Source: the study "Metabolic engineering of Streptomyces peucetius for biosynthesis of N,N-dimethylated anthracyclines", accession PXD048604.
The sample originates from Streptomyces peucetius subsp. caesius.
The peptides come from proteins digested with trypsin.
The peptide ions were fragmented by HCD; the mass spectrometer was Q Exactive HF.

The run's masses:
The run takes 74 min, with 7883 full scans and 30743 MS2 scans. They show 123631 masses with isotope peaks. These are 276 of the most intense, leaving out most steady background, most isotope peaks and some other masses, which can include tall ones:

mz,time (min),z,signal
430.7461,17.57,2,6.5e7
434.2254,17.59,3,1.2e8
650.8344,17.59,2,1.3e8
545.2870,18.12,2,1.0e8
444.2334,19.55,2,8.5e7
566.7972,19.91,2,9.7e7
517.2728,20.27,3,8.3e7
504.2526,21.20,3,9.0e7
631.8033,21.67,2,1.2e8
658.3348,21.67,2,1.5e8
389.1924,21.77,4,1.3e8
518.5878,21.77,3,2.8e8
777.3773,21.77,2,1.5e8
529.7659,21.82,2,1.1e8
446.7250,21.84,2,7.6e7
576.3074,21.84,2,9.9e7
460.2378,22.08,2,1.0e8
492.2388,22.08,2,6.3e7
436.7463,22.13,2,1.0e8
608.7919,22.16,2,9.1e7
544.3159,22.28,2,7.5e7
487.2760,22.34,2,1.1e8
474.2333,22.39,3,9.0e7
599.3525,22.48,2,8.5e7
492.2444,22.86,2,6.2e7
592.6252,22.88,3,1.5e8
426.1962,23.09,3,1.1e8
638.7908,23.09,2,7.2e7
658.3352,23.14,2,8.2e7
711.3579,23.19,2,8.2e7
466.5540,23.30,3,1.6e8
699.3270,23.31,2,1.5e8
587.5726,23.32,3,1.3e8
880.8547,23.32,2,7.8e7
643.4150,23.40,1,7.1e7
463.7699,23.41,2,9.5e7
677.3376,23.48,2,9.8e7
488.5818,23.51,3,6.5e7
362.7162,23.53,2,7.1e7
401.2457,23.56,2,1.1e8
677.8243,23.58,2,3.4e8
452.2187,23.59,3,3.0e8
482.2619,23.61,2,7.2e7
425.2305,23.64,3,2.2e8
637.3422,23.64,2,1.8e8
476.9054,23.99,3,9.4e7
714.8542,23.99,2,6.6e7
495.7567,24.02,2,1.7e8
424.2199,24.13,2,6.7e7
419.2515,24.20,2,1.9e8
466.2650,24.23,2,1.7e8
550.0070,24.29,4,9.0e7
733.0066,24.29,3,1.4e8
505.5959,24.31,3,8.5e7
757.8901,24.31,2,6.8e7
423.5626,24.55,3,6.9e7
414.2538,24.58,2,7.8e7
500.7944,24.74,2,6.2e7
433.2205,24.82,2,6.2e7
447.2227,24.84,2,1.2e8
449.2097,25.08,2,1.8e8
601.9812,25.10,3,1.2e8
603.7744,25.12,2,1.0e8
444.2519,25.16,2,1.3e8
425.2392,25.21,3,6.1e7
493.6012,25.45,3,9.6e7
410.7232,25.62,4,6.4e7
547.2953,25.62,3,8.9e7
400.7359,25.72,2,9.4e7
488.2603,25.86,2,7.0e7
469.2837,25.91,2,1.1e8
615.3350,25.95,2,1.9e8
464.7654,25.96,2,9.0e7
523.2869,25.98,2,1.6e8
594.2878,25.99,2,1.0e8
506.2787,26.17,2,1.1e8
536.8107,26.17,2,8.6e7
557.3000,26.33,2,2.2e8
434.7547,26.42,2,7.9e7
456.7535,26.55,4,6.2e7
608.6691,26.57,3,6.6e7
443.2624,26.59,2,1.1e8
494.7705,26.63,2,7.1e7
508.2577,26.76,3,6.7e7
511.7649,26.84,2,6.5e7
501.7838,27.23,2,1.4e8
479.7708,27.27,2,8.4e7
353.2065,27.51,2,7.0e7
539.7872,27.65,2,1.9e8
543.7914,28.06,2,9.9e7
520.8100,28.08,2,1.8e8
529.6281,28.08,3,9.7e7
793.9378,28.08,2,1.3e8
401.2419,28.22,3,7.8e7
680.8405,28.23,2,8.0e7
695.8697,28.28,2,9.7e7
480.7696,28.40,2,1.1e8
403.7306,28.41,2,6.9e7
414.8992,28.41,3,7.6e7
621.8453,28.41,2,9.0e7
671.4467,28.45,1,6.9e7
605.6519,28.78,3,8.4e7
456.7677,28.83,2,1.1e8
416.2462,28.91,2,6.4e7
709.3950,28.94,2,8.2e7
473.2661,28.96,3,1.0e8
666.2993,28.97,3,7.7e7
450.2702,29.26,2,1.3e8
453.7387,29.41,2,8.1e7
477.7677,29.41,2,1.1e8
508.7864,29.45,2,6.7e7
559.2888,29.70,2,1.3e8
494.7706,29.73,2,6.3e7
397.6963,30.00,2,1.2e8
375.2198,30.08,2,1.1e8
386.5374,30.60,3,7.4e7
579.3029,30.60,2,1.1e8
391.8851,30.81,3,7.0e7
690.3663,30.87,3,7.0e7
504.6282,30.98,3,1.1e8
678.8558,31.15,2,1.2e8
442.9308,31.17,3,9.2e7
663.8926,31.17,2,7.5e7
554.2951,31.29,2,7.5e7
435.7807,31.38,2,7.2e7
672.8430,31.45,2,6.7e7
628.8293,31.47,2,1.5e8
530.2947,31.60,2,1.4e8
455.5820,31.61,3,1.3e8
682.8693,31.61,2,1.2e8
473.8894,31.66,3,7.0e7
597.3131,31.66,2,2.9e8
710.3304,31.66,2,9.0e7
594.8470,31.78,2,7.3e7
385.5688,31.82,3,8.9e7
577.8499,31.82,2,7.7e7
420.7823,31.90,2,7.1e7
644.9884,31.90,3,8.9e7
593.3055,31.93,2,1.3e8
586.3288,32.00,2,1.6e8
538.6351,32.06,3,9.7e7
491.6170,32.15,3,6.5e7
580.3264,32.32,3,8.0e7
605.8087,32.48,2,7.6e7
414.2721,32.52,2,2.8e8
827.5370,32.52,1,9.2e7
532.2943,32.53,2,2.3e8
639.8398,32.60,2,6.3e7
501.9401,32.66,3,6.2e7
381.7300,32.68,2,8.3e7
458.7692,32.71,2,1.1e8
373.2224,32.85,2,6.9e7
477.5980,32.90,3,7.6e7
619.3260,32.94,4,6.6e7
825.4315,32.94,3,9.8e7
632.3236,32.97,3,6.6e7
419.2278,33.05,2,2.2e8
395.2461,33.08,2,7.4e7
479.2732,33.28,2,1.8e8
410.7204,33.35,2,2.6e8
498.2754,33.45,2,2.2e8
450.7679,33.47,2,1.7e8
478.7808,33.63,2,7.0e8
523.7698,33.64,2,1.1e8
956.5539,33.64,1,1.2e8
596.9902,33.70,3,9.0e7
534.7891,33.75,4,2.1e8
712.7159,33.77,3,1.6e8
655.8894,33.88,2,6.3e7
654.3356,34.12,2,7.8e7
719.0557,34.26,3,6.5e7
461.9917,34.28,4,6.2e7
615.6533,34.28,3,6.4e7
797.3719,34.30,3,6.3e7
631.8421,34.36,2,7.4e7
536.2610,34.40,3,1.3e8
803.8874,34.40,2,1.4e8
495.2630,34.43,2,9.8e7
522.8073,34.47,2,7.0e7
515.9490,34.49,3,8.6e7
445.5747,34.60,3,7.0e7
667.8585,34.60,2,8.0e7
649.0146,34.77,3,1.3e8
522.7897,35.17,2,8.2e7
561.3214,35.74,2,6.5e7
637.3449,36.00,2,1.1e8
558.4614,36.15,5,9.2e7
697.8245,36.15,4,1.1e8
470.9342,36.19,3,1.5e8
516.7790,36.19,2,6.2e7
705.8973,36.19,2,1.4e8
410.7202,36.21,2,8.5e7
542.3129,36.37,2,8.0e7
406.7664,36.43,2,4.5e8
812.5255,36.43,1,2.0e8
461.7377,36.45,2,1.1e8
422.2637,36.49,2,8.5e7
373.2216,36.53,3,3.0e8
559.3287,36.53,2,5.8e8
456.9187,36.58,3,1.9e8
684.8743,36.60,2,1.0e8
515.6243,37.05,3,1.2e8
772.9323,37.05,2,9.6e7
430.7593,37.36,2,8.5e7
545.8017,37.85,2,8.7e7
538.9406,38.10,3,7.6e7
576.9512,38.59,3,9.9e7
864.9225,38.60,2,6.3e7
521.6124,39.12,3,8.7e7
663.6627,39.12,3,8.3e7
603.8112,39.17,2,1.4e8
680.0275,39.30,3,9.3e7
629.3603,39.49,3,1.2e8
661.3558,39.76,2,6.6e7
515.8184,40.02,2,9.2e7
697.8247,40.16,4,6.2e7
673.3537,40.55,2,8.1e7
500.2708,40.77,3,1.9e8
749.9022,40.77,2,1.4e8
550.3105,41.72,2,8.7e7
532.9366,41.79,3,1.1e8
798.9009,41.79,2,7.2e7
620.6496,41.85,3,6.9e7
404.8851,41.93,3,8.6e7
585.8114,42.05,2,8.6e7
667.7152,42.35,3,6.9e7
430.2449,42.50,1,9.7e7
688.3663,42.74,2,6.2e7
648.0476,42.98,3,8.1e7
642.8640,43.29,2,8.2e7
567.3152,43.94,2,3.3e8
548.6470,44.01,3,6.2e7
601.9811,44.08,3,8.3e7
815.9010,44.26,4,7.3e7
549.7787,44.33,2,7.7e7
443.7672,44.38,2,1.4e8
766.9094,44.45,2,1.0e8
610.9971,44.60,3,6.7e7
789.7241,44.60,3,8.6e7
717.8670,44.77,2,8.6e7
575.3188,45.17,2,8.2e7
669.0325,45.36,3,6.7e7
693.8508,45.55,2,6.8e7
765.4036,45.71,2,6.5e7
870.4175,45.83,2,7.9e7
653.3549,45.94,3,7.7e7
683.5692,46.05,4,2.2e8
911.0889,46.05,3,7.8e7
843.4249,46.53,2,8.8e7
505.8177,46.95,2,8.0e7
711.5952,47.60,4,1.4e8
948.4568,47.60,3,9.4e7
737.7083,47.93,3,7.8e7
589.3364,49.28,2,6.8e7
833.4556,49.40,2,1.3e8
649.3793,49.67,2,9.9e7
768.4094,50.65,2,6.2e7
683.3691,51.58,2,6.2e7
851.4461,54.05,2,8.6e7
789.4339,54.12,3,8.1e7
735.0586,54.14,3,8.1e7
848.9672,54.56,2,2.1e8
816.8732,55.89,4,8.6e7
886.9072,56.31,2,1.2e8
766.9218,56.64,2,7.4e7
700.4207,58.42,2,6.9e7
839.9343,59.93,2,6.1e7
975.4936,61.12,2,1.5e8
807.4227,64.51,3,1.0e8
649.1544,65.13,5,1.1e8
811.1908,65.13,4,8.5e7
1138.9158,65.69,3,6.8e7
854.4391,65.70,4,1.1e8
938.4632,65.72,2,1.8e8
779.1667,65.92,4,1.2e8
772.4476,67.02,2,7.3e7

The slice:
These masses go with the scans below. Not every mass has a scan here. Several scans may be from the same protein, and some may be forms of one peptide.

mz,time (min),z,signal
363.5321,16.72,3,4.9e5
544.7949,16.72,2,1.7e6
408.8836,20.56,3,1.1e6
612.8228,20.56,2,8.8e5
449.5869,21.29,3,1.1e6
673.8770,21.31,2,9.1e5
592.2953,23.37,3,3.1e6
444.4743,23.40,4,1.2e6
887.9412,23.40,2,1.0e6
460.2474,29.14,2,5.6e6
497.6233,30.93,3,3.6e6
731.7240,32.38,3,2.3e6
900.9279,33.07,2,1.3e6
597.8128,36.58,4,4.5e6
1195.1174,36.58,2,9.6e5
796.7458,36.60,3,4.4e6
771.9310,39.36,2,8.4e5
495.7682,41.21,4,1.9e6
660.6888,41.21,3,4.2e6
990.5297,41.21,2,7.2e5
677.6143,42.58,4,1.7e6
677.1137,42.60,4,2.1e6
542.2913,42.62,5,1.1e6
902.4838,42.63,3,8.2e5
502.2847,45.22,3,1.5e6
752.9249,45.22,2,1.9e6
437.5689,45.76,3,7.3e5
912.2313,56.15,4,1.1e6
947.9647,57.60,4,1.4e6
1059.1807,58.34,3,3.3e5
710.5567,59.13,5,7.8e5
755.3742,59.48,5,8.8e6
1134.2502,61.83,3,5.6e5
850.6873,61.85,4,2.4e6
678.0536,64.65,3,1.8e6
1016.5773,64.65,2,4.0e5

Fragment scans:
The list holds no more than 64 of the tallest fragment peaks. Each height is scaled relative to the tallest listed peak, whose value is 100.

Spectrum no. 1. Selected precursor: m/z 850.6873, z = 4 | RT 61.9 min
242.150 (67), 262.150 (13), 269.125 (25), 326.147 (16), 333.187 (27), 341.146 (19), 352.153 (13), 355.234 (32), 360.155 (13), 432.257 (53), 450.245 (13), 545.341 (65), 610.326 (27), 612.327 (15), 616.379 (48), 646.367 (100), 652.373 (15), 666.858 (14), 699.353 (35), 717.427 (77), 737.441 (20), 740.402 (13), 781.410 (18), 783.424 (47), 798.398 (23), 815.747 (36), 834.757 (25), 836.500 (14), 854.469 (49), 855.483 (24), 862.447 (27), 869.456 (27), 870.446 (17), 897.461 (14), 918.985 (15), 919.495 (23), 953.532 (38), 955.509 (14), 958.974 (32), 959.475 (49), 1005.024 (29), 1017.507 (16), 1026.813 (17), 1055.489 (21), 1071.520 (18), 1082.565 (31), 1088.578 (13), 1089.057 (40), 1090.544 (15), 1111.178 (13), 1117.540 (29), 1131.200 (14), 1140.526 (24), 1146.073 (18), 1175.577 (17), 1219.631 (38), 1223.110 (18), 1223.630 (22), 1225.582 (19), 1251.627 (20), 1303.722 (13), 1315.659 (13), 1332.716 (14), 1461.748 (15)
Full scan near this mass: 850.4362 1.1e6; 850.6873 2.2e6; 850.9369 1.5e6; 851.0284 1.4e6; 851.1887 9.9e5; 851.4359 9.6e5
Sequences that fit:
* IQLAGEGEVGPGGGPAGDLYVEIHEVAHPVFQR as its M+1 isotope	99%
Protein: Chaperone protein DnaJ (dnaJ, A0ABY6I510)
Fragment ions: {"b(2)": 242.150, "int GPGG": 269.125, "int PAGD": 341.146, "b(3)": 355.234, "y(3)": 450.245, "y(10)^2": 610.326, "b(6)": 612.327, "y(5)": 646.367, "y(11)^2": 666.858, "y(6)": 783.424, "b(8)": 798.398, "y(23)^3": 815.747, "y(24)^3": 834.757, "y(7)": 854.469, "y(14)^2": 862.447, "b(9)": 897.461, "y(15)^2": 918.985, "y(8)": 953.532, "y(17)^2": 1005.024, "y(9)": 1082.565, "y(19)^2": 1089.057, "b(12)-H2O": 1090.544, "y(21)^2": 1146.073, "y(10)": 1219.631, "y(23)^2": 1223.110, "y(24)^2": 1251.627, "y(11)": 1332.716, "y(12)": 1461.748}

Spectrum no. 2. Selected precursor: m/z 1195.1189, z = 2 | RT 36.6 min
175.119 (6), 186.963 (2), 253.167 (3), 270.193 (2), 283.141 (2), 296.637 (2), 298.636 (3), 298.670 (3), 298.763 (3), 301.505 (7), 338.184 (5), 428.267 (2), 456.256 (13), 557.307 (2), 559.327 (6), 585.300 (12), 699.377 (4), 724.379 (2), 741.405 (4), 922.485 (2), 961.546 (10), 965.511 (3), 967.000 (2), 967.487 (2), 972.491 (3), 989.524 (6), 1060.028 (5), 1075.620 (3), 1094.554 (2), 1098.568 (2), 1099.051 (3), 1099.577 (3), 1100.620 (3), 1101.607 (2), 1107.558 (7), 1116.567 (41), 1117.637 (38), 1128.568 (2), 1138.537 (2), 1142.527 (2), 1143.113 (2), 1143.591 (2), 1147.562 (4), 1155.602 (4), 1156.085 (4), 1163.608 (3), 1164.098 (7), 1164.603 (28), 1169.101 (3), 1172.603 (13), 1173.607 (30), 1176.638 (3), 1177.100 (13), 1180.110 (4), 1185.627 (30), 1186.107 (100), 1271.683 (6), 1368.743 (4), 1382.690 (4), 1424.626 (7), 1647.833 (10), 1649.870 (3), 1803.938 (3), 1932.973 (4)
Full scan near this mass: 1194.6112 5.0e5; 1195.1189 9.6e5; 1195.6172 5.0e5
Sequences that fit:
* LRGEERPTGQFQPGQQGLFSR as its M+1 isotope	90%
Protein: Chaperone protein DnaJ (dnaJ, A0ABY6I510)
Fragment ions: {"y(1)": 175.119, "b(2)-NH3": 253.167, "b(2)": 270.193, "int QPG": 283.141, "a(4)": 428.267, "b(4)": 456.256, "a(5)": 557.307, "b(5)": 585.300, "b(6)-NH3": 724.379, "b(6)": 741.405, "b(8)-NH3": 922.485, "y(17)^2": 967.000, "y(9)-NH3": 972.491, "y(9)": 989.524, "y(19)^2": 1060.028, "b(20)-H2O^2": 1098.568, "b(20)-NH3^2": 1099.051, "y(10)-H2O": 1099.577, "b(20)^2": 1107.558, "p-H2O^2": 1185.627, "p-NH3^2": 1186.107, "b(12)-NH3": 1382.690, "y(15)": 1647.833, "y(16)": 1803.938, "y(17)": 1932.973}

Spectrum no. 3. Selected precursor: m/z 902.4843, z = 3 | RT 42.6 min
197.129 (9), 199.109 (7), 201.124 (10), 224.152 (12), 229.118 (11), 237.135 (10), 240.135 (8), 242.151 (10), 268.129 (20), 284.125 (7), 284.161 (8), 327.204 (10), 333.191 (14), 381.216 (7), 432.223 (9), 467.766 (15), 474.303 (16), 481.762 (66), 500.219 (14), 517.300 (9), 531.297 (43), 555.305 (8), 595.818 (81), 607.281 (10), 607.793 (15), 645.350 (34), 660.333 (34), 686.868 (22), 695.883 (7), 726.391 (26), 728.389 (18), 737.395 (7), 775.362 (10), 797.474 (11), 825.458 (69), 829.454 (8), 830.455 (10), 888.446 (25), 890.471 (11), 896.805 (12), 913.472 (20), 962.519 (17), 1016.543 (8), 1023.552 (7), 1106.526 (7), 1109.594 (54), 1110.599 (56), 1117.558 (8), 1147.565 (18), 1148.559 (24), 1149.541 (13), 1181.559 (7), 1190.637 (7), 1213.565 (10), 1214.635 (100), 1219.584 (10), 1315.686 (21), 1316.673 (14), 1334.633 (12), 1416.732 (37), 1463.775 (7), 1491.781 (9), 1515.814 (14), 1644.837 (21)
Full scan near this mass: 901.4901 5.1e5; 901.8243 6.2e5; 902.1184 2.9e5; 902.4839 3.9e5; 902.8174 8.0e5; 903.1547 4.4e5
Sequences that fit:
* GGGRGDLIVHVEVTTPTKLDVEQER	99%
Protein: Chaperone protein DnaJ (dnaJ, A0ABY6I510)
Fragment ions: {"int TP": 199.109, "int VT": 201.124, "int DL": 229.118, "int VH": 237.135, "int PTK": 327.204, "y(3)": 432.223, "b(10)^2": 481.762, "b(6)": 500.219, "b(11)^2": 531.297, "b(12)^2": 595.818, "b(13)^2": 645.350, "y(5)": 660.333, "b(14)-H2O^2": 686.868, "b(14)^2": 695.883, "b(8)": 726.391, "b(15)-H2O^2": 737.395, "y(6)": 775.362, "b(9)": 825.458, "y(7)": 888.446, "p-NH3^3": 896.805, "b(10)": 962.519, "y(8)": 1016.543, "b(20)^2": 1023.552, "b(12)": 1190.637, "y(10)": 1214.635, "y(11)": 1315.686, "y(12)": 1416.732, "b(15)": 1491.781, "y(13)": 1515.814, "y(14)": 1644.837}

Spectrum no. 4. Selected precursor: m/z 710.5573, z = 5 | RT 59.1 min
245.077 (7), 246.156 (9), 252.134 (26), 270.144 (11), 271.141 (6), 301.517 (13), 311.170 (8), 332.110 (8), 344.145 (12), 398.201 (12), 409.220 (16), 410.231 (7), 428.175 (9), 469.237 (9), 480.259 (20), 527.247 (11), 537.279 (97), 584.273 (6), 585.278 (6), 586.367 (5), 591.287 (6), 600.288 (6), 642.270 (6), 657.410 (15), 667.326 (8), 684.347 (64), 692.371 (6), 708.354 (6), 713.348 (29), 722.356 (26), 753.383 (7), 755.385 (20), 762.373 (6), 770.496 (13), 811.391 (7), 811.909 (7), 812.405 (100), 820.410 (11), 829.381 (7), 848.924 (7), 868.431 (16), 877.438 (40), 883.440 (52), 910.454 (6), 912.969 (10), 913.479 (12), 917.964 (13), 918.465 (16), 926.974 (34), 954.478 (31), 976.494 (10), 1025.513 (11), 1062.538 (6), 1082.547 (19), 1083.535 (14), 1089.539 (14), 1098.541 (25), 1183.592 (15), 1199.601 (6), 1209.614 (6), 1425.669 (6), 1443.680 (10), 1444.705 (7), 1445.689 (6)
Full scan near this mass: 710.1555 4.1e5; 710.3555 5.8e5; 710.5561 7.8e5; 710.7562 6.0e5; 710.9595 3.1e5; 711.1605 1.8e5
Sequences that fit:
* ESQTVFHVRDPFPVGGVVEDPATGAAAGAFGAYAR as its M+2 isotope	99%
Fragment ions: {"int ED": 245.077, "y(2)": 246.156, "int PAT-H2O": 252.134, "int PAT": 270.144, "int GAAA": 271.141, "int PVGG": 311.170, "int VED": 344.145, "y(8)-NH3^2": 398.201, "y(3)": 409.220, "b(4)-H2O": 428.175, "y(10)-NH3^2": 469.237, "y(4)": 480.259, "b(5)-H2O": 527.247, "y(5)": 537.279, "b(10)-H2O^2": 591.287, "b(10)^2": 600.288, "y(6)-NH3": 667.326, "y(6)": 684.347, "b(12)-H2O^2": 713.348, "b(12)^2": 722.356, "y(7)": 755.385, "b(13)-NH3^2": 762.373, "b(14)-NH3^2": 811.909, "y(8)": 812.405, "b(14)^2": 820.410, "b(7)": 829.381, "b(15)^2": 848.924, "b(16)-H2O^2": 868.431, "b(16)^2": 877.438, "y(9)": 883.440, "b(8)-H2O": 910.454, "b(17)-H2O^2": 917.964, "b(17)-NH3^2": 918.465, "b(17)^2": 926.974, "y(10)": 954.478, "b(18)^2": 976.494, "y(11)": 1025.513, "y(12)": 1082.547, "b(20)-H2O^2": 1089.539, "b(20)^2": 1098.541, "y(13)": 1183.592, "b(10)": 1199.601, "b(12)-H2O": 1425.669, "b(12)": 1443.680}

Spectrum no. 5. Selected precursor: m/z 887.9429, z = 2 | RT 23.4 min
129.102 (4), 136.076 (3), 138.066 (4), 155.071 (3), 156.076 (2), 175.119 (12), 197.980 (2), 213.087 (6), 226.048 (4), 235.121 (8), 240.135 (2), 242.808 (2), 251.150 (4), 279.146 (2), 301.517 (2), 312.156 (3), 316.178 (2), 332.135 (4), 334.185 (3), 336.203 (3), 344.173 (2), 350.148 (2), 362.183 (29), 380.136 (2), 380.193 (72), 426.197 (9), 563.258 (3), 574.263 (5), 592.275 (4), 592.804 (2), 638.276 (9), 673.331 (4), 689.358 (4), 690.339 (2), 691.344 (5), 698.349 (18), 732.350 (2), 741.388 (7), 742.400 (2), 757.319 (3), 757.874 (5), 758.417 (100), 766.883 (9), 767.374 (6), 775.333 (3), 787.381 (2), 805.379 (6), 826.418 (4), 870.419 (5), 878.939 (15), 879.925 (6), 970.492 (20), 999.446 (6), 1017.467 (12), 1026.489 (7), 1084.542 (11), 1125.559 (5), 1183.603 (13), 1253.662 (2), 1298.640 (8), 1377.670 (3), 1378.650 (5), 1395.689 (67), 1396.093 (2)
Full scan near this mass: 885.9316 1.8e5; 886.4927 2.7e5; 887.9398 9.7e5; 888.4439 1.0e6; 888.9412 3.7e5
Sequences that fit:
* ELHPDVNPDPKTQER	99%
Protein: Chaperone protein DnaJ (dnaJ, A0ABY6I510)
Fragment ions: {"y(1)": 175.119, "int PD": 213.087, "int HP": 235.121, "int LH": 251.150, "int PDV": 312.156, "int HPD": 350.148, "b(3)-H2O": 362.183, "b(3)": 380.193, "int PDVN": 426.197, "b(5)-H2O": 574.263, "b(5)": 592.275, "int PDVNPD": 638.276, "b(6)-H2O": 673.331, "b(6)": 691.344, "y(12)^2": 698.349, "y(6)-NH3": 741.388, "y(13)-H2O^2": 757.874, "y(6)": 758.417, "y(13)^2": 766.883, "b(7)-H2O": 787.381, "b(7)": 805.379, "p-H2O^2": 878.939, "y(8)": 970.492, "b(9)-H2O": 999.446, "b(9)": 1017.467, "y(9)": 1084.542, "y(10)": 1183.603, "y(11)": 1298.640, "y(12)-H2O": 1377.670, "y(12)-NH3": 1378.650, "y(12)": 1395.689}

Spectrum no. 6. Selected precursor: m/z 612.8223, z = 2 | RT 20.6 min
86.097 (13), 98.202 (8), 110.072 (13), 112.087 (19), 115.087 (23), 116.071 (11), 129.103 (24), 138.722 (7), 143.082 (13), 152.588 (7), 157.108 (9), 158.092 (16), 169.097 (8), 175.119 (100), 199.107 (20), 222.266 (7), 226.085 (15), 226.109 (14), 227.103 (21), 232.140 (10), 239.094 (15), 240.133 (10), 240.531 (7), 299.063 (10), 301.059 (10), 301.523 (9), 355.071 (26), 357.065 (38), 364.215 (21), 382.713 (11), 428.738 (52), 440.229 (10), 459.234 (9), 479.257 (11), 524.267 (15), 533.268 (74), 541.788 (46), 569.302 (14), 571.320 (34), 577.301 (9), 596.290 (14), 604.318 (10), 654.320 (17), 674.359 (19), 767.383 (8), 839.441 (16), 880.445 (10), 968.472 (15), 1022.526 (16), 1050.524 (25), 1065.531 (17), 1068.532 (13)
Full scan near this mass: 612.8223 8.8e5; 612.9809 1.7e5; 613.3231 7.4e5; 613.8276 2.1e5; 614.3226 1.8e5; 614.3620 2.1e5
Sequences that fit:
* AAPEERPGLER	99%
Fragment ions: {"immonium L/I": 86.097, "immonium R-NH3": 112.087, "a(2)": 115.087, "b(2)": 143.082, "y(1)-H2O": 157.108, "y(1)-NH3": 158.092, "int AP": 169.097, "y(1)": 175.119, "int PE-CO": 199.107, "int PE": 227.103, "b(3)": 240.133, "y(6)^2": 364.215, "y(7)^2": 428.738, "int ERPG": 440.229, "y(9)-NH3^2": 533.268, "y(9)^2": 541.788, "y(5)": 571.320, "y(10)^2": 577.301, "b(6)": 654.320, "y(7)-NH3": 839.441, "y(8)-NH3": 968.472, "a(10)": 1022.526, "b(10)": 1050.524, "y(9)-NH3": 1065.531}

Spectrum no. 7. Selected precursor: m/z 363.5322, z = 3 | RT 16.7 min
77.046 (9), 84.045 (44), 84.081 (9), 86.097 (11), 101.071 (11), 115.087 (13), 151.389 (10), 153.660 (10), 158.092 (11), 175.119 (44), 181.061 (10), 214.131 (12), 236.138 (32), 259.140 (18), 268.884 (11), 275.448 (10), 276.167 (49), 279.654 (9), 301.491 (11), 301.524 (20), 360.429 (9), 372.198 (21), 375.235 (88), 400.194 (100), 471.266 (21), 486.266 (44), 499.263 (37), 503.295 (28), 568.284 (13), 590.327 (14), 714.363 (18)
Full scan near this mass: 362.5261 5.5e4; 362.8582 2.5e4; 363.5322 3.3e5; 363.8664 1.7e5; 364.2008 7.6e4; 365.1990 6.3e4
Sequences that fit:
* GRGEVSQVTR	99%
Protein: Chaperone protein DnaJ (dnaJ, A0ABY6I510)
Fragment ions: {"immonium E-H2O": 84.045, "immonium Q": 101.071, "y(1)-NH3": 158.092, "y(1)": 175.119, "b(2)": 214.131, "y(2)-NH3": 259.140, "y(2)": 276.167, "a(4)": 372.198, "y(3)": 375.235, "b(4)": 400.194, "a(5)": 471.266, "y(4)-NH3": 486.266, "b(5)": 499.263, "y(4)": 503.295, "b(6)-H2O": 568.284, "y(5)": 590.327}

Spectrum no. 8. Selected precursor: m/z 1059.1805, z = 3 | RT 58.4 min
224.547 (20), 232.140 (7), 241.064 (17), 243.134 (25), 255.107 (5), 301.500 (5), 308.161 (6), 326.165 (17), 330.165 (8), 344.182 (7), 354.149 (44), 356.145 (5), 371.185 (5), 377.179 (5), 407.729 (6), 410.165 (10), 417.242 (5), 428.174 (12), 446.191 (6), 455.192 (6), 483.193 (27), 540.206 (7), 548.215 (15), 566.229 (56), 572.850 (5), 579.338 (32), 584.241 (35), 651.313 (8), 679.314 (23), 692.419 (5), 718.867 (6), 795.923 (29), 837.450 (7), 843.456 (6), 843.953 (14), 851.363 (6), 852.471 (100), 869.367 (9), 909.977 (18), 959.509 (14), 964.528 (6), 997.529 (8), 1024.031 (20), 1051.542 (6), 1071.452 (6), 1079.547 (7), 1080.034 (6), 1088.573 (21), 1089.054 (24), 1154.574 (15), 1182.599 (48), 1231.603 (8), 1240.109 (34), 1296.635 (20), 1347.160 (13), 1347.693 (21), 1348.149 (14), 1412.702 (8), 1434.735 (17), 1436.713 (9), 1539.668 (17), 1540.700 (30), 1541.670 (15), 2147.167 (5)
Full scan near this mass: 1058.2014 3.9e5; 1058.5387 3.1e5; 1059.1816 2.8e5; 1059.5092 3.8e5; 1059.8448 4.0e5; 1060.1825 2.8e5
Sequences that fit:
* C(+39.99)PLETLDGMEEVDIRPGTQSGQSIPLHGR	75%
Protein: Chaperone protein DnaJ (dnaJ, A0ABY6I510), if the peptide is right
Fragment ions: {"y(2)": 232.140, "b(2)": 241.064, "int LE": 243.134, "int TLD": 330.165, "int LET": 344.182, "b(3)": 354.149, "a(4)": 455.192, "b(4)": 483.193, "b(5)-H2O": 566.229, "y(5)": 579.338, "b(5)": 584.241, "b(6)-H2O": 679.314, "y(6)": 692.419, "y(15)^2": 795.923, "y(16)-H2O^2": 843.456, "y(16)-NH3^2": 843.953, "b(8)-H2O": 851.363, "y(16)^2": 852.471, "b(8)": 869.367, "y(17)^2": 909.977, "y(18)^2": 959.509, "y(9)": 964.528, "y(19)^2": 1024.031, "y(20)-H2O^2": 1079.547, "y(20)-NH3^2": 1080.034, "y(20)^2": 1088.573, "y(22)^2": 1182.599, "y(23)-NH3^2": 1231.603, "y(23)^2": 1240.109, "y(24)^2": 1296.635, "y(25)^2": 1347.160, "y(14)": 1434.735}

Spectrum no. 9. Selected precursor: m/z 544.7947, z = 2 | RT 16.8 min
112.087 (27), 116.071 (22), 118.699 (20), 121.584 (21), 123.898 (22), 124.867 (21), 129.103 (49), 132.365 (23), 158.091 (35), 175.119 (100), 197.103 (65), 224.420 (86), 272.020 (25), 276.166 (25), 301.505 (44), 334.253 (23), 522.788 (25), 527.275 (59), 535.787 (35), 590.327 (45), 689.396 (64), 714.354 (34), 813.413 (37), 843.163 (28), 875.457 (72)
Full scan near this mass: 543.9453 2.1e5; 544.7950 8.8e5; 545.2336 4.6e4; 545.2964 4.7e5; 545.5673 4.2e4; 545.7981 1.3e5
Same neutral mass as scan 7, at another charge and at about the same time. Shared peaks include scan 7's y(1), y(2) and y(5).
Sequences that fit:
* GRGEVSQVTR	99%
Protein: Chaperone protein DnaJ (dnaJ, A0ABY6I510)
Fragment ions: {"immonium R-NH3": 112.087, "y(1)-NH3": 158.091, "y(1)": 175.119, "b(2)-NH3": 197.103, "y(2)": 276.166, "p-H2O^2": 535.787, "y(5)": 590.327, "y(6)": 689.396, "b(7)": 714.354, "b(8)": 813.413, "y(8)": 875.457}

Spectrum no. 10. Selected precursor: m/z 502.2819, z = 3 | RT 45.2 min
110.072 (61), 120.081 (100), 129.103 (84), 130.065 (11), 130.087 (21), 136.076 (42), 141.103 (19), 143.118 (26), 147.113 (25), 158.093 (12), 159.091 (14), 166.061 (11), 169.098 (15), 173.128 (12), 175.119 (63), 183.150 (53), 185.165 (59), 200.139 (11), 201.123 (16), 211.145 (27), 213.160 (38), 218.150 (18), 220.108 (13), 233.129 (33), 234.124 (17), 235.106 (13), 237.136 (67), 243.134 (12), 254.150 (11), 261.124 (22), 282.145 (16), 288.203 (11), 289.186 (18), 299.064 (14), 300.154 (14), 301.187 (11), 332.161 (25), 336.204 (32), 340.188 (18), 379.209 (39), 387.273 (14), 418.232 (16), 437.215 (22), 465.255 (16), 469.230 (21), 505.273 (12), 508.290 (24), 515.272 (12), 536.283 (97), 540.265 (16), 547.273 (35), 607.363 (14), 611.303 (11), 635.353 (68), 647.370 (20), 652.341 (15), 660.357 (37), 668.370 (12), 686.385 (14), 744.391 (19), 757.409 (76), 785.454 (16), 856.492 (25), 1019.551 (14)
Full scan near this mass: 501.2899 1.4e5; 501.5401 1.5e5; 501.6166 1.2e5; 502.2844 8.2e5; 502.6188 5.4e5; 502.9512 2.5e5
Sequences that fit:
* VHVEAVLPLEEAAK	90%
Fragment ions: {"immonium H": 110.072, "y(1)-H2O": 129.103, "y(1)-NH3": 130.087, "y(1)": 147.113, "y(2)-H2O": 200.139, "y(2)-NH3": 201.123, "y(2)": 218.150, "b(4)^2": 233.129, "b(2)": 237.136, "int VEA-H2O": 282.145, "y(3)": 289.186, "int VEA": 300.154, "b(3)": 336.204, "int PLE": 340.188, "y(7)^2": 379.209, "y(4)": 418.232, "int HVEA": 437.215, "int PLEE": 469.230, "a(5)": 508.290, "b(5)": 536.283, "int PLEEA": 540.265, "y(5)": 547.273, "int PLEEAA": 611.303, "b(6)": 635.353, "y(6)": 660.357, "y(7)": 757.409}

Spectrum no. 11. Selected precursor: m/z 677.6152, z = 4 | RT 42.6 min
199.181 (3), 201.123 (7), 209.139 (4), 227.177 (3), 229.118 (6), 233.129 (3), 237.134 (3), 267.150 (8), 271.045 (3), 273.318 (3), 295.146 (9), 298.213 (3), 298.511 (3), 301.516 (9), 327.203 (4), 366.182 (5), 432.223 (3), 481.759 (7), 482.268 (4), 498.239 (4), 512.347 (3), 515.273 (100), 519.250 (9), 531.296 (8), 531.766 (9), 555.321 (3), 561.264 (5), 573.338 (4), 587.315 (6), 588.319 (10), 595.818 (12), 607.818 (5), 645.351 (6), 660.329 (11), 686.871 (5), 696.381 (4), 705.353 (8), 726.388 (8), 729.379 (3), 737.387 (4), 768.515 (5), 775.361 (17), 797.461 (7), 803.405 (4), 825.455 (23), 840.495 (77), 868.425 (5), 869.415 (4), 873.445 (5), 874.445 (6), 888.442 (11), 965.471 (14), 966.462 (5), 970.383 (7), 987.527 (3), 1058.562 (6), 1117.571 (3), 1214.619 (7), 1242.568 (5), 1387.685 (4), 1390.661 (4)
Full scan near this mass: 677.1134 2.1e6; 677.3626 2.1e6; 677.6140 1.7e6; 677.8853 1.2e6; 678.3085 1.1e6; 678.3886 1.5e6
Sequences that fit:
* GGGRGDLIVHVEVTTPTKLDVEQER as its M+2 isotope	99%
Protein: Chaperone protein DnaJ (dnaJ, A0ABY6I510)
Fragment ions: {"int PTK": 327.203, "y(3)": 432.223, "b(10)^2": 481.759, "b(11)^2": 531.296, "y(4)": 561.264, "b(12)^2": 595.818, "y(10)^2": 607.818, "b(13)^2": 645.351, "y(5)": 660.329, "b(14)-H2O^2": 686.871, "b(8)": 726.388, "b(15)-H2O^2": 737.387, "y(6)": 775.361, "a(9)": 797.461, "b(9)": 825.455, "y(7)": 888.442, "y(9)": 1117.571, "y(10)": 1214.619}

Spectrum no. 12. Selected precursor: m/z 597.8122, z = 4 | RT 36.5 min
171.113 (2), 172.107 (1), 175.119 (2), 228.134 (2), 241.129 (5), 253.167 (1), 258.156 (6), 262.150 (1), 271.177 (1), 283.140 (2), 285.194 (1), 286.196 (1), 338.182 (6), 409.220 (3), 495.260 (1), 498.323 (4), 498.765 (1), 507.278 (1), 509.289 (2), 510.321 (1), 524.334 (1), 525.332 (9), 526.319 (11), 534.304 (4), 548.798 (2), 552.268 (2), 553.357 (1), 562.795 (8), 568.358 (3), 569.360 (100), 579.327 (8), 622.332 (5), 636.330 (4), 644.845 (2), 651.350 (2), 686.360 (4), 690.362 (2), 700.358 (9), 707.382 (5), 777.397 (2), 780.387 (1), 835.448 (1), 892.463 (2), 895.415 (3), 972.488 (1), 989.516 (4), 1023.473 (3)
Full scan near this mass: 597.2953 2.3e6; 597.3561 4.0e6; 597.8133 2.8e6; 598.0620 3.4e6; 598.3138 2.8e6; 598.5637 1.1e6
Sequences that fit:
* LRGEERPTGQFQPGQQGLFSR	99%
Protein: Chaperone protein DnaJ (dnaJ, A0ABY6I510)
Fragment ions: {"y(1)": 175.119, "b(2)-NH3": 253.167, "y(2)": 262.150, "int QPG": 283.140, "y(3)": 409.220, "y(9)^2": 495.260, "b(9)^2": 498.765, "b(10)^2": 562.795, "y(5)": 579.327, "b(11)^2": 636.330, "y(6)-NH3": 690.362, "b(12)^2": 700.358, "y(6)": 707.382, "b(14)^2": 777.397, "y(7)": 835.448, "y(8)": 892.463, "y(9)-NH3": 972.488, "y(9)": 989.516}

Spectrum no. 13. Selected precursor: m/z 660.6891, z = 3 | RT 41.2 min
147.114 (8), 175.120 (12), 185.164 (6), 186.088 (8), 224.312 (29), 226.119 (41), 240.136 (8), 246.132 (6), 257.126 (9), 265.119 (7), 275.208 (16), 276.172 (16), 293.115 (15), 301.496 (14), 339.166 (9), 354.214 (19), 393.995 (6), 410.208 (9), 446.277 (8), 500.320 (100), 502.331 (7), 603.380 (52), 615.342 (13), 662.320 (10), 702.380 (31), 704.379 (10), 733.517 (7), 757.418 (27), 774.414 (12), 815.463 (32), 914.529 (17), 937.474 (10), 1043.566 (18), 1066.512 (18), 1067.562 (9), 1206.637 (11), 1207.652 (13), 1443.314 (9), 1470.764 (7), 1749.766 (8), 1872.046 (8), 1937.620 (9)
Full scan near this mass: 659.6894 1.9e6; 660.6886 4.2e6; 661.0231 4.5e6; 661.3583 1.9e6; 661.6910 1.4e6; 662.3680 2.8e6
Sequences that fit:
* FKEINAAYEVLSDPQKK	99%
Protein: Chaperone protein DnaJ (dnaJ, A0ABY6I510)
Fragment ions: {"y(1)": 147.114, "int NA": 186.088, "int PQ": 226.119, "int NAA": 257.126, "int YE-CO": 265.119, "y(2)": 275.208, "b(2)": 276.172, "int YE": 293.115, "int PQK": 354.214, "y(4)": 500.320, "y(5)": 615.342, "y(6)": 702.380, "b(7)": 774.414, "y(7)": 815.463, "y(8)": 914.529, "b(8)": 937.474, "y(9)": 1043.566, "b(9)": 1066.512, "y(10)": 1206.637}

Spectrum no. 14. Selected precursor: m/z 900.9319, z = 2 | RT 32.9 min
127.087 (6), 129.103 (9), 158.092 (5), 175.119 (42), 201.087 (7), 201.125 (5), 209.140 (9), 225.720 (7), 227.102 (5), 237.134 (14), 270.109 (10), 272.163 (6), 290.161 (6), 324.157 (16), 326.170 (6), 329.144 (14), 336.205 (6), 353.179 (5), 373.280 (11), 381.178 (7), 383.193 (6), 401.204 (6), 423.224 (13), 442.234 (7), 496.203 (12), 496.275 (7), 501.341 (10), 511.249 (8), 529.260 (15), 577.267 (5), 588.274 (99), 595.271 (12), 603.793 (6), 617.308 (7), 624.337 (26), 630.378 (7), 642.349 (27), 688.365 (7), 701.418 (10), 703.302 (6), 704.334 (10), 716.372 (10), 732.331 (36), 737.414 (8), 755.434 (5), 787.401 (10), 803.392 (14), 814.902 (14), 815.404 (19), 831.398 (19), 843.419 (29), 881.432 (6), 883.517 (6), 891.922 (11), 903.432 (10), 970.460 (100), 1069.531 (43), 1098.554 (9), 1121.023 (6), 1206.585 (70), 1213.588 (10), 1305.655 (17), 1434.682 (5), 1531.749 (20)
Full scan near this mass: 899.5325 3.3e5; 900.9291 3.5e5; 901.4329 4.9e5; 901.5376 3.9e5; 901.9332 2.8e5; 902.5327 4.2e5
Sequences that fit:
* DGPPEVHVAPVDGGPSDR	99%
Fragment ions: {"y(1)-NH3": 158.092, "y(1)": 175.119, "int VH-CO": 209.140, "int PE": 227.102, "int VH": 237.134, "b(3)": 270.109, "int PPE": 324.157, "int PEV": 326.170, "int VDGG": 329.144, "int VHV": 336.205, "int GPPE": 381.178, "int APVD": 383.193, "int PPEV": 423.224, "b(5)": 496.203, "b(6)-H2O": 577.267, "y(6)": 588.274, "b(6)": 595.271, "y(12)^2": 603.793, "y(7)": 703.302, "a(7)": 704.334, "b(7)": 732.331, "y(16)^2": 814.902, "y(16)^2 M+1": 815.404, "b(8)": 831.398, "y(17)^2": 843.419, "p-H2O^2": 891.922, "y(10)": 970.460, "y(11)": 1069.531, "b(11)": 1098.554, "y(12)": 1206.585, "b(12)": 1213.588, "y(13)": 1305.655, "y(14)": 1434.682, "y(15)": 1531.749}

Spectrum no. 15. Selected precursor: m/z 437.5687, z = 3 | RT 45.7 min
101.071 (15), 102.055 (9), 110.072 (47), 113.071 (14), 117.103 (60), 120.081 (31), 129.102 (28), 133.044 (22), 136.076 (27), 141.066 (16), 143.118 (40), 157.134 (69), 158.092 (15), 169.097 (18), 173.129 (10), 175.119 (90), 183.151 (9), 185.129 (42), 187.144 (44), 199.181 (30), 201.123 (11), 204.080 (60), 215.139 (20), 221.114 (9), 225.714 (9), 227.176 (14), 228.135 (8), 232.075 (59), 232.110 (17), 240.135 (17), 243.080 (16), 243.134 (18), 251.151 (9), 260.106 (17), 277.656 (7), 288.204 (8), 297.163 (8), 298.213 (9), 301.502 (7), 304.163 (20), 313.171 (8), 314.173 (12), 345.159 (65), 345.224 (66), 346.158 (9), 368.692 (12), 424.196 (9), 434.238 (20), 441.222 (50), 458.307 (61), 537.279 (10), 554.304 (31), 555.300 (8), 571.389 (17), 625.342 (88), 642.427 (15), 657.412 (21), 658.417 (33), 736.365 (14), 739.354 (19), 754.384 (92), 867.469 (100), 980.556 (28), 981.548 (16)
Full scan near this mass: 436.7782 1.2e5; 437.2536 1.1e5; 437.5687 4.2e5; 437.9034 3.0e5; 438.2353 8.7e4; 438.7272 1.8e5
Sequences that fit:
* VC(+57.02)ALLEALHER	99%
Fragment ions: {"immonium E": 102.055, "immonium H": 110.072, "immonium C(cam)": 133.044, "y(1)-NH3": 158.092, "y(1)": 175.119, "y(3)^2": 221.114, "a(2)": 232.110, "b(2)": 260.106, "y(4)^2": 277.656, "int ALL": 298.213, "y(2)": 304.163, "y(5)^2": 313.171, "int LEA": 314.173, "int C(+57.02)AL": 345.159, "y(6)-H2O^2": 368.692, "y(3)-NH3": 424.196, "y(7)^2": 434.238, "y(3)": 441.222, "y(4)-NH3": 537.279, "y(4)": 554.304, "y(5)": 625.342, "y(6)": 754.384, "y(7)": 867.469, "y(8)": 980.556}

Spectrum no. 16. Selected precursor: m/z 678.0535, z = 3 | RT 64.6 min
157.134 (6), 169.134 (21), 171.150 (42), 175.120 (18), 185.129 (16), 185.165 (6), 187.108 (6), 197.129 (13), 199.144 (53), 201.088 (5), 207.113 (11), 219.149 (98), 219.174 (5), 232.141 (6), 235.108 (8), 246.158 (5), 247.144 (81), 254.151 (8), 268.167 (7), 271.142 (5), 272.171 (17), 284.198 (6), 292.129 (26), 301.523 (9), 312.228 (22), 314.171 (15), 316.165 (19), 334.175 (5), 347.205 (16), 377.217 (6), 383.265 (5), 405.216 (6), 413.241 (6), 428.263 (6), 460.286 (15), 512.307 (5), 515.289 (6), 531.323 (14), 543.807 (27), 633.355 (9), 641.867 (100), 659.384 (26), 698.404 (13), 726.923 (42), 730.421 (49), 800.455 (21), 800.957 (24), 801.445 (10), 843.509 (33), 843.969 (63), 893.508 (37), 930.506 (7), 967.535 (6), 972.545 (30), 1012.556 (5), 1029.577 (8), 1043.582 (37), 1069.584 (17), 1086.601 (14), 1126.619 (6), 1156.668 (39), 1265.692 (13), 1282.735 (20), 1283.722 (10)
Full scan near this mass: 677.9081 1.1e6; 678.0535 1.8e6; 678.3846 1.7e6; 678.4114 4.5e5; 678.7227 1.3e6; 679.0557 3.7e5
Sequences that fit:
* VFVSFGLPVGPYEVIRPR	99%
Fragment ions: {"int PV-CO": 169.134, "y(1)": 175.120, "int VS": 187.108, "int PV": 197.129, "int SF-CO": 207.113, "a(2)": 219.149, "int SF": 235.108, "b(2)": 247.144, "int PVG": 254.151, "int GLP": 268.167, "y(2)": 272.171, "int SFG": 292.129, "int FVS-H2O": 316.165, "int FVS": 334.175, "int SFGL": 405.216, "y(8)^2": 515.289, "y(9)^2": 543.807, "y(11)-NH3^2": 633.355, "y(11)^2": 641.867, "y(12)^2": 698.404, "y(13)^2": 726.923, "y(14)^2": 800.455, "y(14)^2 M+1": 800.957, "y(15)^2": 843.969, "y(16)^2": 893.508, "y(8)-NH3": 1012.556, "y(8)": 1029.577, "y(9)-NH3": 1069.584, "y(9)": 1086.601, "y(11)-NH3": 1265.692, "y(11)": 1282.735}

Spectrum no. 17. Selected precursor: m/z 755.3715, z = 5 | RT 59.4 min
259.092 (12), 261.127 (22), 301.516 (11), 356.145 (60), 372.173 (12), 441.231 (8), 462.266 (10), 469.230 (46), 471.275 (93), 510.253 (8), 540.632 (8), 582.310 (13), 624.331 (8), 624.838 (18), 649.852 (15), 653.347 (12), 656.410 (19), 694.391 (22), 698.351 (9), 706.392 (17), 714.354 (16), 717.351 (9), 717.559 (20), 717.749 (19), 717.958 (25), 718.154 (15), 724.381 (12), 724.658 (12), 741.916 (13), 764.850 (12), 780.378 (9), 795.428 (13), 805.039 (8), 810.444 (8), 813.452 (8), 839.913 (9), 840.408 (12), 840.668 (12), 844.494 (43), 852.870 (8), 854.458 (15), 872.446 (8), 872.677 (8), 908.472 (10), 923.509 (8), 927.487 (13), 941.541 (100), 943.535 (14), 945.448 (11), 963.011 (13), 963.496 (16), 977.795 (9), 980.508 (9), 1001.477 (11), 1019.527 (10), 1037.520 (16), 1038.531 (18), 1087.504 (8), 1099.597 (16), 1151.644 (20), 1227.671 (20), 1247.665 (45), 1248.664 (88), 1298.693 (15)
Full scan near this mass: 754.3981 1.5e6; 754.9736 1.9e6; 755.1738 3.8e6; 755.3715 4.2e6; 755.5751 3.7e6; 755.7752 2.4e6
Sequences that fit:
* TSPEELIAAAHSSC(+57.02)FN(+0.98)MAFSHALAGAGTPPTRLETK as its M+1 isotope	70%
* TSPEELIAAAHSSC(+57.02)FNMAFSHALAGAGTPPTRLETK as its M+2 isotope	20%
Fragment ions (top candidate): {"int PEE": 356.145, "int EEL": 372.173, "y(8)-H2O^2": 462.266, "int PEEL": 469.230, "y(8)^2": 471.275, "y(16)^3": 540.632, "int PEELI": 582.310, "y(13)^2": 649.852, "int PEELIA": 653.347, "int PPTRLE": 694.391, "y(14)^2": 706.392, "y(21)^3": 724.381, "y(15)^2": 741.916, "y(16)^2": 810.444, "y(7)": 844.494, "y(18)^2": 927.487, "y(8)": 941.541, "y(19)^2": 963.011, "y(28)^3": 977.795, "y(29)^3": 1001.477, "y(20)-H2O^2": 1019.527, "y(10)": 1099.597, "y(12)": 1227.671, "y(13)": 1298.693}

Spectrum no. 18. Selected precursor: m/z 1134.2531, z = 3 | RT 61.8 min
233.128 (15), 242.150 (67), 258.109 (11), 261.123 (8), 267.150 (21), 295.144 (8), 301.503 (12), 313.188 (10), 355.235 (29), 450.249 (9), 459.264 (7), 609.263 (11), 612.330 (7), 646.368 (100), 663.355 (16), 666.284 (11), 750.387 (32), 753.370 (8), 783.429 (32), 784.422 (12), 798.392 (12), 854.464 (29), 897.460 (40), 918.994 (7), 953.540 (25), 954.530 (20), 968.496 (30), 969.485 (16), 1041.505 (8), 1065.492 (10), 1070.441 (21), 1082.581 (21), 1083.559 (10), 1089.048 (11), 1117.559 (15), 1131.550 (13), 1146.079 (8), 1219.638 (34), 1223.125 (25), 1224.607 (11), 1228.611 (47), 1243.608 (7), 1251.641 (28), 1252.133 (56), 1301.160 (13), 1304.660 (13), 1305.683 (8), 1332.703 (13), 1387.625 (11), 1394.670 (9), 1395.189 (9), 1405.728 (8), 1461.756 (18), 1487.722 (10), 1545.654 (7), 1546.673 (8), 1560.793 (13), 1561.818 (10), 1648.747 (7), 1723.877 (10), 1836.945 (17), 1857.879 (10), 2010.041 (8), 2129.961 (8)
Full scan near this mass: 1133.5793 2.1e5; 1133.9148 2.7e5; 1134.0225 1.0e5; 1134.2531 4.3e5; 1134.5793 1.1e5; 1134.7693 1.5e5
Sequences that fit:
* IQLAGEGEVGPGGGPAGDLYVEIHEVAHPVFQR as its M+2 isotope	99%
Protein: Chaperone protein DnaJ (dnaJ, A0ABY6I510)
Fragment ions: {"b(2)": 242.150, "int AGE": 258.109, "int QLA": 313.188, "b(3)": 355.235, "y(3)": 450.249, "b(6)": 612.330, "y(5)": 646.368, "y(6)": 783.429, "b(8)": 798.392, "y(7)": 854.464, "b(9)": 897.460, "y(15)^2": 918.994, "y(8)": 953.540, "y(9)": 1082.581, "y(19)^2": 1089.048, "y(20)^2": 1117.559, "y(21)^2": 1146.079, "y(10)": 1219.638, "y(23)^2": 1223.125, "y(24)^2": 1251.641, "y(24)^2 M+1": 1252.133, "y(25)^2": 1301.160, "y(11)": 1332.703, "y(12)": 1461.756, "y(14)": 1723.877, "y(15)": 1836.945}

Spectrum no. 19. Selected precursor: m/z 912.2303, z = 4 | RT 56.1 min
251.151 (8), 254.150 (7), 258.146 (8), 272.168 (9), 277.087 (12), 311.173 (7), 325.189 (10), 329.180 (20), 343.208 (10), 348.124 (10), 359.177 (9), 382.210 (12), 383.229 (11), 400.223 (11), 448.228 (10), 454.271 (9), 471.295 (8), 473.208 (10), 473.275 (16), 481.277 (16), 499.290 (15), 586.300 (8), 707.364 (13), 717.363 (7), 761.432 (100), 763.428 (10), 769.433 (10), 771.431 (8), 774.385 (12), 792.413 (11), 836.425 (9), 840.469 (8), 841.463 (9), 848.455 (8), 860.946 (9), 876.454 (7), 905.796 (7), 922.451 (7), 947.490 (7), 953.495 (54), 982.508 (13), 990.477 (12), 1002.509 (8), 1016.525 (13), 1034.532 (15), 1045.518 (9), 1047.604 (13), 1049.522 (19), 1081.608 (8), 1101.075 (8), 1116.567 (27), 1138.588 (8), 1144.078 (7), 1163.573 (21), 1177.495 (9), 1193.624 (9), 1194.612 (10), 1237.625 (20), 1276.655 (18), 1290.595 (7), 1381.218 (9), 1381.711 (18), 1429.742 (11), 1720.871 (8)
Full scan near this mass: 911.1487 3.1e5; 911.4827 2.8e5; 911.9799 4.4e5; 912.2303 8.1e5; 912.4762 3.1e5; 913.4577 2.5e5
Sequences that fit:
* VGSLAAVTSPPYDVVVRPDGLHHLESADPYNIVR as its M+2 isotope	90%
Fragment ions: {"int LH": 251.151, "int GSL": 258.146, "a(6)": 471.295, "int PPYD": 473.208, "b(6)-H2O": 481.277, "b(6)": 499.290, "y(12)^2": 707.364, "y(6)": 761.432, "y(15)^2": 860.946, "y(7)": 876.454, "y(8)": 947.490, "y(25)^3": 953.495, "y(26)^3": 982.508, "y(9)-H2O": 1016.525, "y(9)": 1034.532, "y(10)": 1163.573, "y(21)^2": 1193.624, "y(11)": 1276.655, "y(24)^2": 1381.218, "y(24)^2 M+1": 1381.711, "y(25)^2": 1429.742, "y(15)": 1720.871}

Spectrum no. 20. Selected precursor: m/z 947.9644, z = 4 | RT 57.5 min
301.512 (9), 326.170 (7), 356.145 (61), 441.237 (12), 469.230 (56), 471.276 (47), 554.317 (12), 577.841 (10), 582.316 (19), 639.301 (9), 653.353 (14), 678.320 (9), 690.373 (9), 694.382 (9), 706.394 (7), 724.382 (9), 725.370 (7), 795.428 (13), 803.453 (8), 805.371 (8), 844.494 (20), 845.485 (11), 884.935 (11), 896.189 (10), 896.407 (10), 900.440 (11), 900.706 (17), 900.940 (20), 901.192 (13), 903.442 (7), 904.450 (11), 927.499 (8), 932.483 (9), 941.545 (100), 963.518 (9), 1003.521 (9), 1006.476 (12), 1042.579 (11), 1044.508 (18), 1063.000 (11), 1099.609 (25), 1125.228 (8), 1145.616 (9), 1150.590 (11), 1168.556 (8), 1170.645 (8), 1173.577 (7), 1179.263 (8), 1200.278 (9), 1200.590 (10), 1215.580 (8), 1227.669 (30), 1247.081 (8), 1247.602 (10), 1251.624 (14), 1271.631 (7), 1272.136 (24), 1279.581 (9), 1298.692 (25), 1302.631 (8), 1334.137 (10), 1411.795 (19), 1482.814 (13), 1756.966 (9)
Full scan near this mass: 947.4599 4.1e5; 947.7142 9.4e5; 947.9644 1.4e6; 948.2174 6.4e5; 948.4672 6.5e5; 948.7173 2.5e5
Sequences that fit:
* TSPEELIAAAHSSC(+57.02)FNM(+15.99)AFSHALAGAGTPPTRLETK as its M+2 isotope	85%
Fragment ions: {"int PEE": 356.145, "int PEEL": 469.230, "y(8)^2": 471.276, "int PEELI": 582.316, "b(6)-H2O": 639.301, "int PEELIA": 653.353, "int PPTRLE": 694.382, "y(14)^2": 706.394, "y(7)": 844.494, "y(34)^4": 900.440, "y(18)^2": 927.499, "y(8)": 941.545, "y(29)^3": 1006.476, "y(9)": 1042.579, "y(10)": 1099.609, "y(11)": 1170.645, "y(12)": 1227.669, "y(23)^2": 1247.081, "y(13)": 1298.692, "y(25)^2": 1334.137, "y(14)": 1411.795, "y(15)": 1482.814}

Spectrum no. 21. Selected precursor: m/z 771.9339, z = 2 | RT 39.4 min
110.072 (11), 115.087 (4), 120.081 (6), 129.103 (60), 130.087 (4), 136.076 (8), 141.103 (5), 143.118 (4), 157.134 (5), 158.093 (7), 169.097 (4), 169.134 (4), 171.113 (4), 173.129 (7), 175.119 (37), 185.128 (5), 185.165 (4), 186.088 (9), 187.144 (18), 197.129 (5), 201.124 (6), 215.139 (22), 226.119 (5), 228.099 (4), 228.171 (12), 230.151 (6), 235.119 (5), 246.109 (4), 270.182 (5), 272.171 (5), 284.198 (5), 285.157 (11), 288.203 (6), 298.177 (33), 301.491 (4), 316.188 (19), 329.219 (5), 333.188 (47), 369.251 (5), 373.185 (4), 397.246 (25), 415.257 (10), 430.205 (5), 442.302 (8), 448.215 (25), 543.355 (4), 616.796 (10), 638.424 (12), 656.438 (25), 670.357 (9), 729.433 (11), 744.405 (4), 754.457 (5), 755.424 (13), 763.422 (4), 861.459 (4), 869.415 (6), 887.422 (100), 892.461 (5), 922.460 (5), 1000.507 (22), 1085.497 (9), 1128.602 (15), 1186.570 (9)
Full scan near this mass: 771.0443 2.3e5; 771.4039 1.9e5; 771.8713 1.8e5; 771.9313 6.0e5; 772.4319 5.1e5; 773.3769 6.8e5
Sequences that fit:
* TLTVKIPAGVDN(+0.98)GTR	99%
Protein: Chaperone protein DnaJ (dnaJ, A0ABY6I510)
Fragment ions: {"int PA-CO": 141.103, "y(1)-NH3": 158.093, "int PA": 169.097, "int TV-CO": 173.129, "y(1)": 175.119, "a(2)": 187.144, "b(2)-H2O": 197.129, "int TV": 201.124, "b(2)": 215.139, "int PAG": 226.119, "int VK": 228.171, "b(3)-H2O": 298.177, "b(3)": 316.188, "int TVK": 329.219, "y(3)": 333.188, "b(4)-H2O": 397.246, "b(4)": 415.257, "y(4)-H2O": 430.205, "int LTVK": 442.302, "y(4)": 448.215, "b(5)": 543.355, "b(6)-H2O": 638.424, "b(6)": 656.438, "p-NH3^2": 763.422, "y(9)-H2O": 869.415, "y(9)": 887.422, "y(10)": 1000.507, "y(11)": 1128.602}

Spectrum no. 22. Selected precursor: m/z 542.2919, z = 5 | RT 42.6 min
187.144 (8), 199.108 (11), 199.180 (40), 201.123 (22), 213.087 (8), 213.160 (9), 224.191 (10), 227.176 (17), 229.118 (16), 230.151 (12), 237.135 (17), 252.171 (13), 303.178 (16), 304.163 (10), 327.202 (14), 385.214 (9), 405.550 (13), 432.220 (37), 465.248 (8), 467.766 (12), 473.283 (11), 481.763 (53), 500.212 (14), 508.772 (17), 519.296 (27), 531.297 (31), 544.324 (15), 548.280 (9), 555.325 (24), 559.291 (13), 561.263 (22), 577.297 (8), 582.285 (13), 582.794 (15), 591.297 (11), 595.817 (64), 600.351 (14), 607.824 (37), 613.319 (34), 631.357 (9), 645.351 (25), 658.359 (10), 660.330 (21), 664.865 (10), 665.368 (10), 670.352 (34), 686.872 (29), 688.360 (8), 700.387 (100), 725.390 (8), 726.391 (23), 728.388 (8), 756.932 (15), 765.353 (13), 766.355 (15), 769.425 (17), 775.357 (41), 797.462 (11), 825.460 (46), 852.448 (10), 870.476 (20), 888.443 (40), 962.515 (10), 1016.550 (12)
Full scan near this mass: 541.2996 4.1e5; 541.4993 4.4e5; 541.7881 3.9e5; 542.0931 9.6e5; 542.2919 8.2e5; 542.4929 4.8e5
Sequences that fit:
* GGGRGDLIVHVEVTTPTKLDVEQER as its M+2 isotope	99%
Protein: Chaperone protein DnaJ (dnaJ, A0ABY6I510)
Fragment ions: {"int TP": 199.108, "int LI-CO": 199.180, "int VT": 201.123, "int IV": 213.160, "int LI": 227.176, "int DL": 229.118, "int TK": 230.151, "int VH": 237.135, "y(2)": 304.163, "int PTK": 327.202, "y(10)^3": 405.550, "y(3)": 432.220, "int VHVE": 465.248, "b(10)^2": 481.763, "y(8)^2": 508.772, "b(11)^2": 531.297, "y(9)^2": 559.291, "y(4)": 561.263, "b(12)^2": 595.817, "y(10)^2": 607.824, "b(13)^2": 645.351, "y(5)": 660.330, "b(14)-H2O^2": 686.872, "b(8)": 726.391, "y(6)": 775.357, "a(9)": 797.462, "b(9)": 825.460, "y(7)": 888.443, "b(10)": 962.515, "y(8)": 1016.550}

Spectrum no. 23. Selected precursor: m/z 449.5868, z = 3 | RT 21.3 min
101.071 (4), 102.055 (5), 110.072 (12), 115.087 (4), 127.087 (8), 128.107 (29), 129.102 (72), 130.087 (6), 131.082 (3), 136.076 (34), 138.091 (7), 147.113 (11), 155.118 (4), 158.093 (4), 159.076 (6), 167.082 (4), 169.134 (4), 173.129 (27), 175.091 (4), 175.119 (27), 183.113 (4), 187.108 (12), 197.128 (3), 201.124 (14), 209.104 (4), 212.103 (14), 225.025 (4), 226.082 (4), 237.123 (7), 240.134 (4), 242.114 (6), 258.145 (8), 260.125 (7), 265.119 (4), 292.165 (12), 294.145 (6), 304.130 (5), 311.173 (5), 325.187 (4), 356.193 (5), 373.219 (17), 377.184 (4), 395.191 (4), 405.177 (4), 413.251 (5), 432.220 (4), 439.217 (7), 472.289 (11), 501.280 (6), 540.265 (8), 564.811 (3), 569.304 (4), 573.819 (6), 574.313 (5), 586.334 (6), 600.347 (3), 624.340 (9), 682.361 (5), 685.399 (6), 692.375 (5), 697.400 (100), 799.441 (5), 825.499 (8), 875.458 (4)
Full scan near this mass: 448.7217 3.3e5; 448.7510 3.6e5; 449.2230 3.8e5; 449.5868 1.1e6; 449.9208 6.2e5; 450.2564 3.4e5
Sequences that fit:
* VTGTYKPVQPTR	99%
Fragment ions: {"immonium Q": 101.071, "int TG-CO": 131.082, "immonium Y": 136.076, "y(1)-NH3": 158.093, "int TG": 159.076, "int PV-CO": 169.134, "a(2)": 173.129, "y(1)": 175.119, "b(2)-H2O": 183.113, "int PV": 197.128, "b(2)": 201.124, "int TY-CO": 237.123, "b(3)-H2O": 240.134, "int TGT-H2O": 242.114, "b(3)": 258.145, "int TGT": 260.125, "int TY": 265.119, "y(5)-NH3^2": 292.165, "int PVQ": 325.187, "y(3)-NH3": 356.193, "y(3)": 373.219, "y(7)^2": 413.251, "y(4)": 501.280, "y(10)-H2O^2": 564.811, "y(10)^2": 573.819, "y(5)": 600.347, "y(11)^2": 624.340, "y(6)": 697.400, "y(7)": 825.499}

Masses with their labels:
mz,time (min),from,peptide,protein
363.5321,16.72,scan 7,GRGEVSQVTR,dnaJ
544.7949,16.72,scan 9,GRGEVSQVTR,dnaJ
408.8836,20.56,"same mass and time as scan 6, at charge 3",AAPEERPGLER,-
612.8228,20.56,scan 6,AAPEERPGLER,-
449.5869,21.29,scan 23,VTGTYKPVQPTR,-
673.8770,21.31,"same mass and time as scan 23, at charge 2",VTGTYKPVQPTR,-
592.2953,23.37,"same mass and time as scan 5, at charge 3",ELHPDVNPDPKTQER,dnaJ
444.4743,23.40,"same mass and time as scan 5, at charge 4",ELHPDVNPDPKTQER,dnaJ
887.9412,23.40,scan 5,ELHPDVNPDPKTQER,dnaJ
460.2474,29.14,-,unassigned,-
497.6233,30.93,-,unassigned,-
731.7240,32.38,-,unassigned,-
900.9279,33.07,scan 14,DGPPEVHVAPVDGGPSDR,-
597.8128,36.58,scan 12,LRGEERPTGQFQPGQQGLFSR,dnaJ
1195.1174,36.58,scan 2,LRGEERPTGQFQPGQQGLFSR as its M+1 isotope,dnaJ
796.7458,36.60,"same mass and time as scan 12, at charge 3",LRGEERPTGQFQPGQQGLFSR,dnaJ
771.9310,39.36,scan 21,TLTVKIPAGVDN(+0.98)GTR,dnaJ
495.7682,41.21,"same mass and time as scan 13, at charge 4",FKEINAAYEVLSDPQKK,dnaJ
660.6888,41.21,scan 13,FKEINAAYEVLSDPQKK,dnaJ
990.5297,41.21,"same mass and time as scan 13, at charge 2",FKEINAAYEVLSDPQKK,dnaJ
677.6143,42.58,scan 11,GGGRGDLIVHVEVTTPTKLDVEQER as its M+2 isotope,dnaJ
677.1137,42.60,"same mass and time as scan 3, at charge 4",GGGRGDLIVHVEVTTPTKLDVEQER,dnaJ
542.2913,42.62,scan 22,GGGRGDLIVHVEVTTPTKLDVEQER as its M+2 isotope,dnaJ
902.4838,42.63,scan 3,GGGRGDLIVHVEVTTPTKLDVEQER,dnaJ
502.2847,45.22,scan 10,VHVEAVLPLEEAAK,-
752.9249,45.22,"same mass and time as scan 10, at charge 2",VHVEAVLPLEEAAK,-
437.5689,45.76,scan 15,VC(+57.02)ALLEALHER,-
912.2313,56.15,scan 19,VGSLAAVTSPPYDVVVRPDGLHHLESADPYNIVR as its M+2 isotope,-
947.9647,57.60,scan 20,TSPEELIAAAHSSC(+57.02)FNM(+15.99)AFSHALAGAGTPPTRLETK as its M+2 isotope,-
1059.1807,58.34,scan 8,C(+39.99)PLETLDGMEEVDIRPGTQSGQSIPLHGR (uncertain),"dnaJ, if the peptide is right"
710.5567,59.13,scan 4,ESQTVFHVRDPFPVGGVVEDPATGAAAGAFGAYAR as its M+2 isotope,-
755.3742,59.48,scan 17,TSPEELIAAAHSSC(+57.02)FN(+0.98)MAFSHALAGAGTPPTRLETK as its M+1 isotope (uncertain),-
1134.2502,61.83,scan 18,IQLAGEGEVGPGGGPAGDLYVEIHEVAHPVFQR as its M+2 isotope,dnaJ
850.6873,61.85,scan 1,IQLAGEGEVGPGGGPAGDLYVEIHEVAHPVFQR as its M+1 isotope,dnaJ
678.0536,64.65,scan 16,VFVSFGLPVGPYEVIRPR,-
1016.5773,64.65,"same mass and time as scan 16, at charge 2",VFVSFGLPVGPYEVIRPR,-

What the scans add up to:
- Scans 1, 2, 3, 5, 7, 9, 11, 12, 13, 18, 21 and 22: 7 peptides of Chaperone protein DnaJ (dnaJ, A0ABY6I510). These scans cover residues 30-61, 165-174, 214-261, 318-342 and 350-370 of its 378 residues. Scan 8 may belong here too.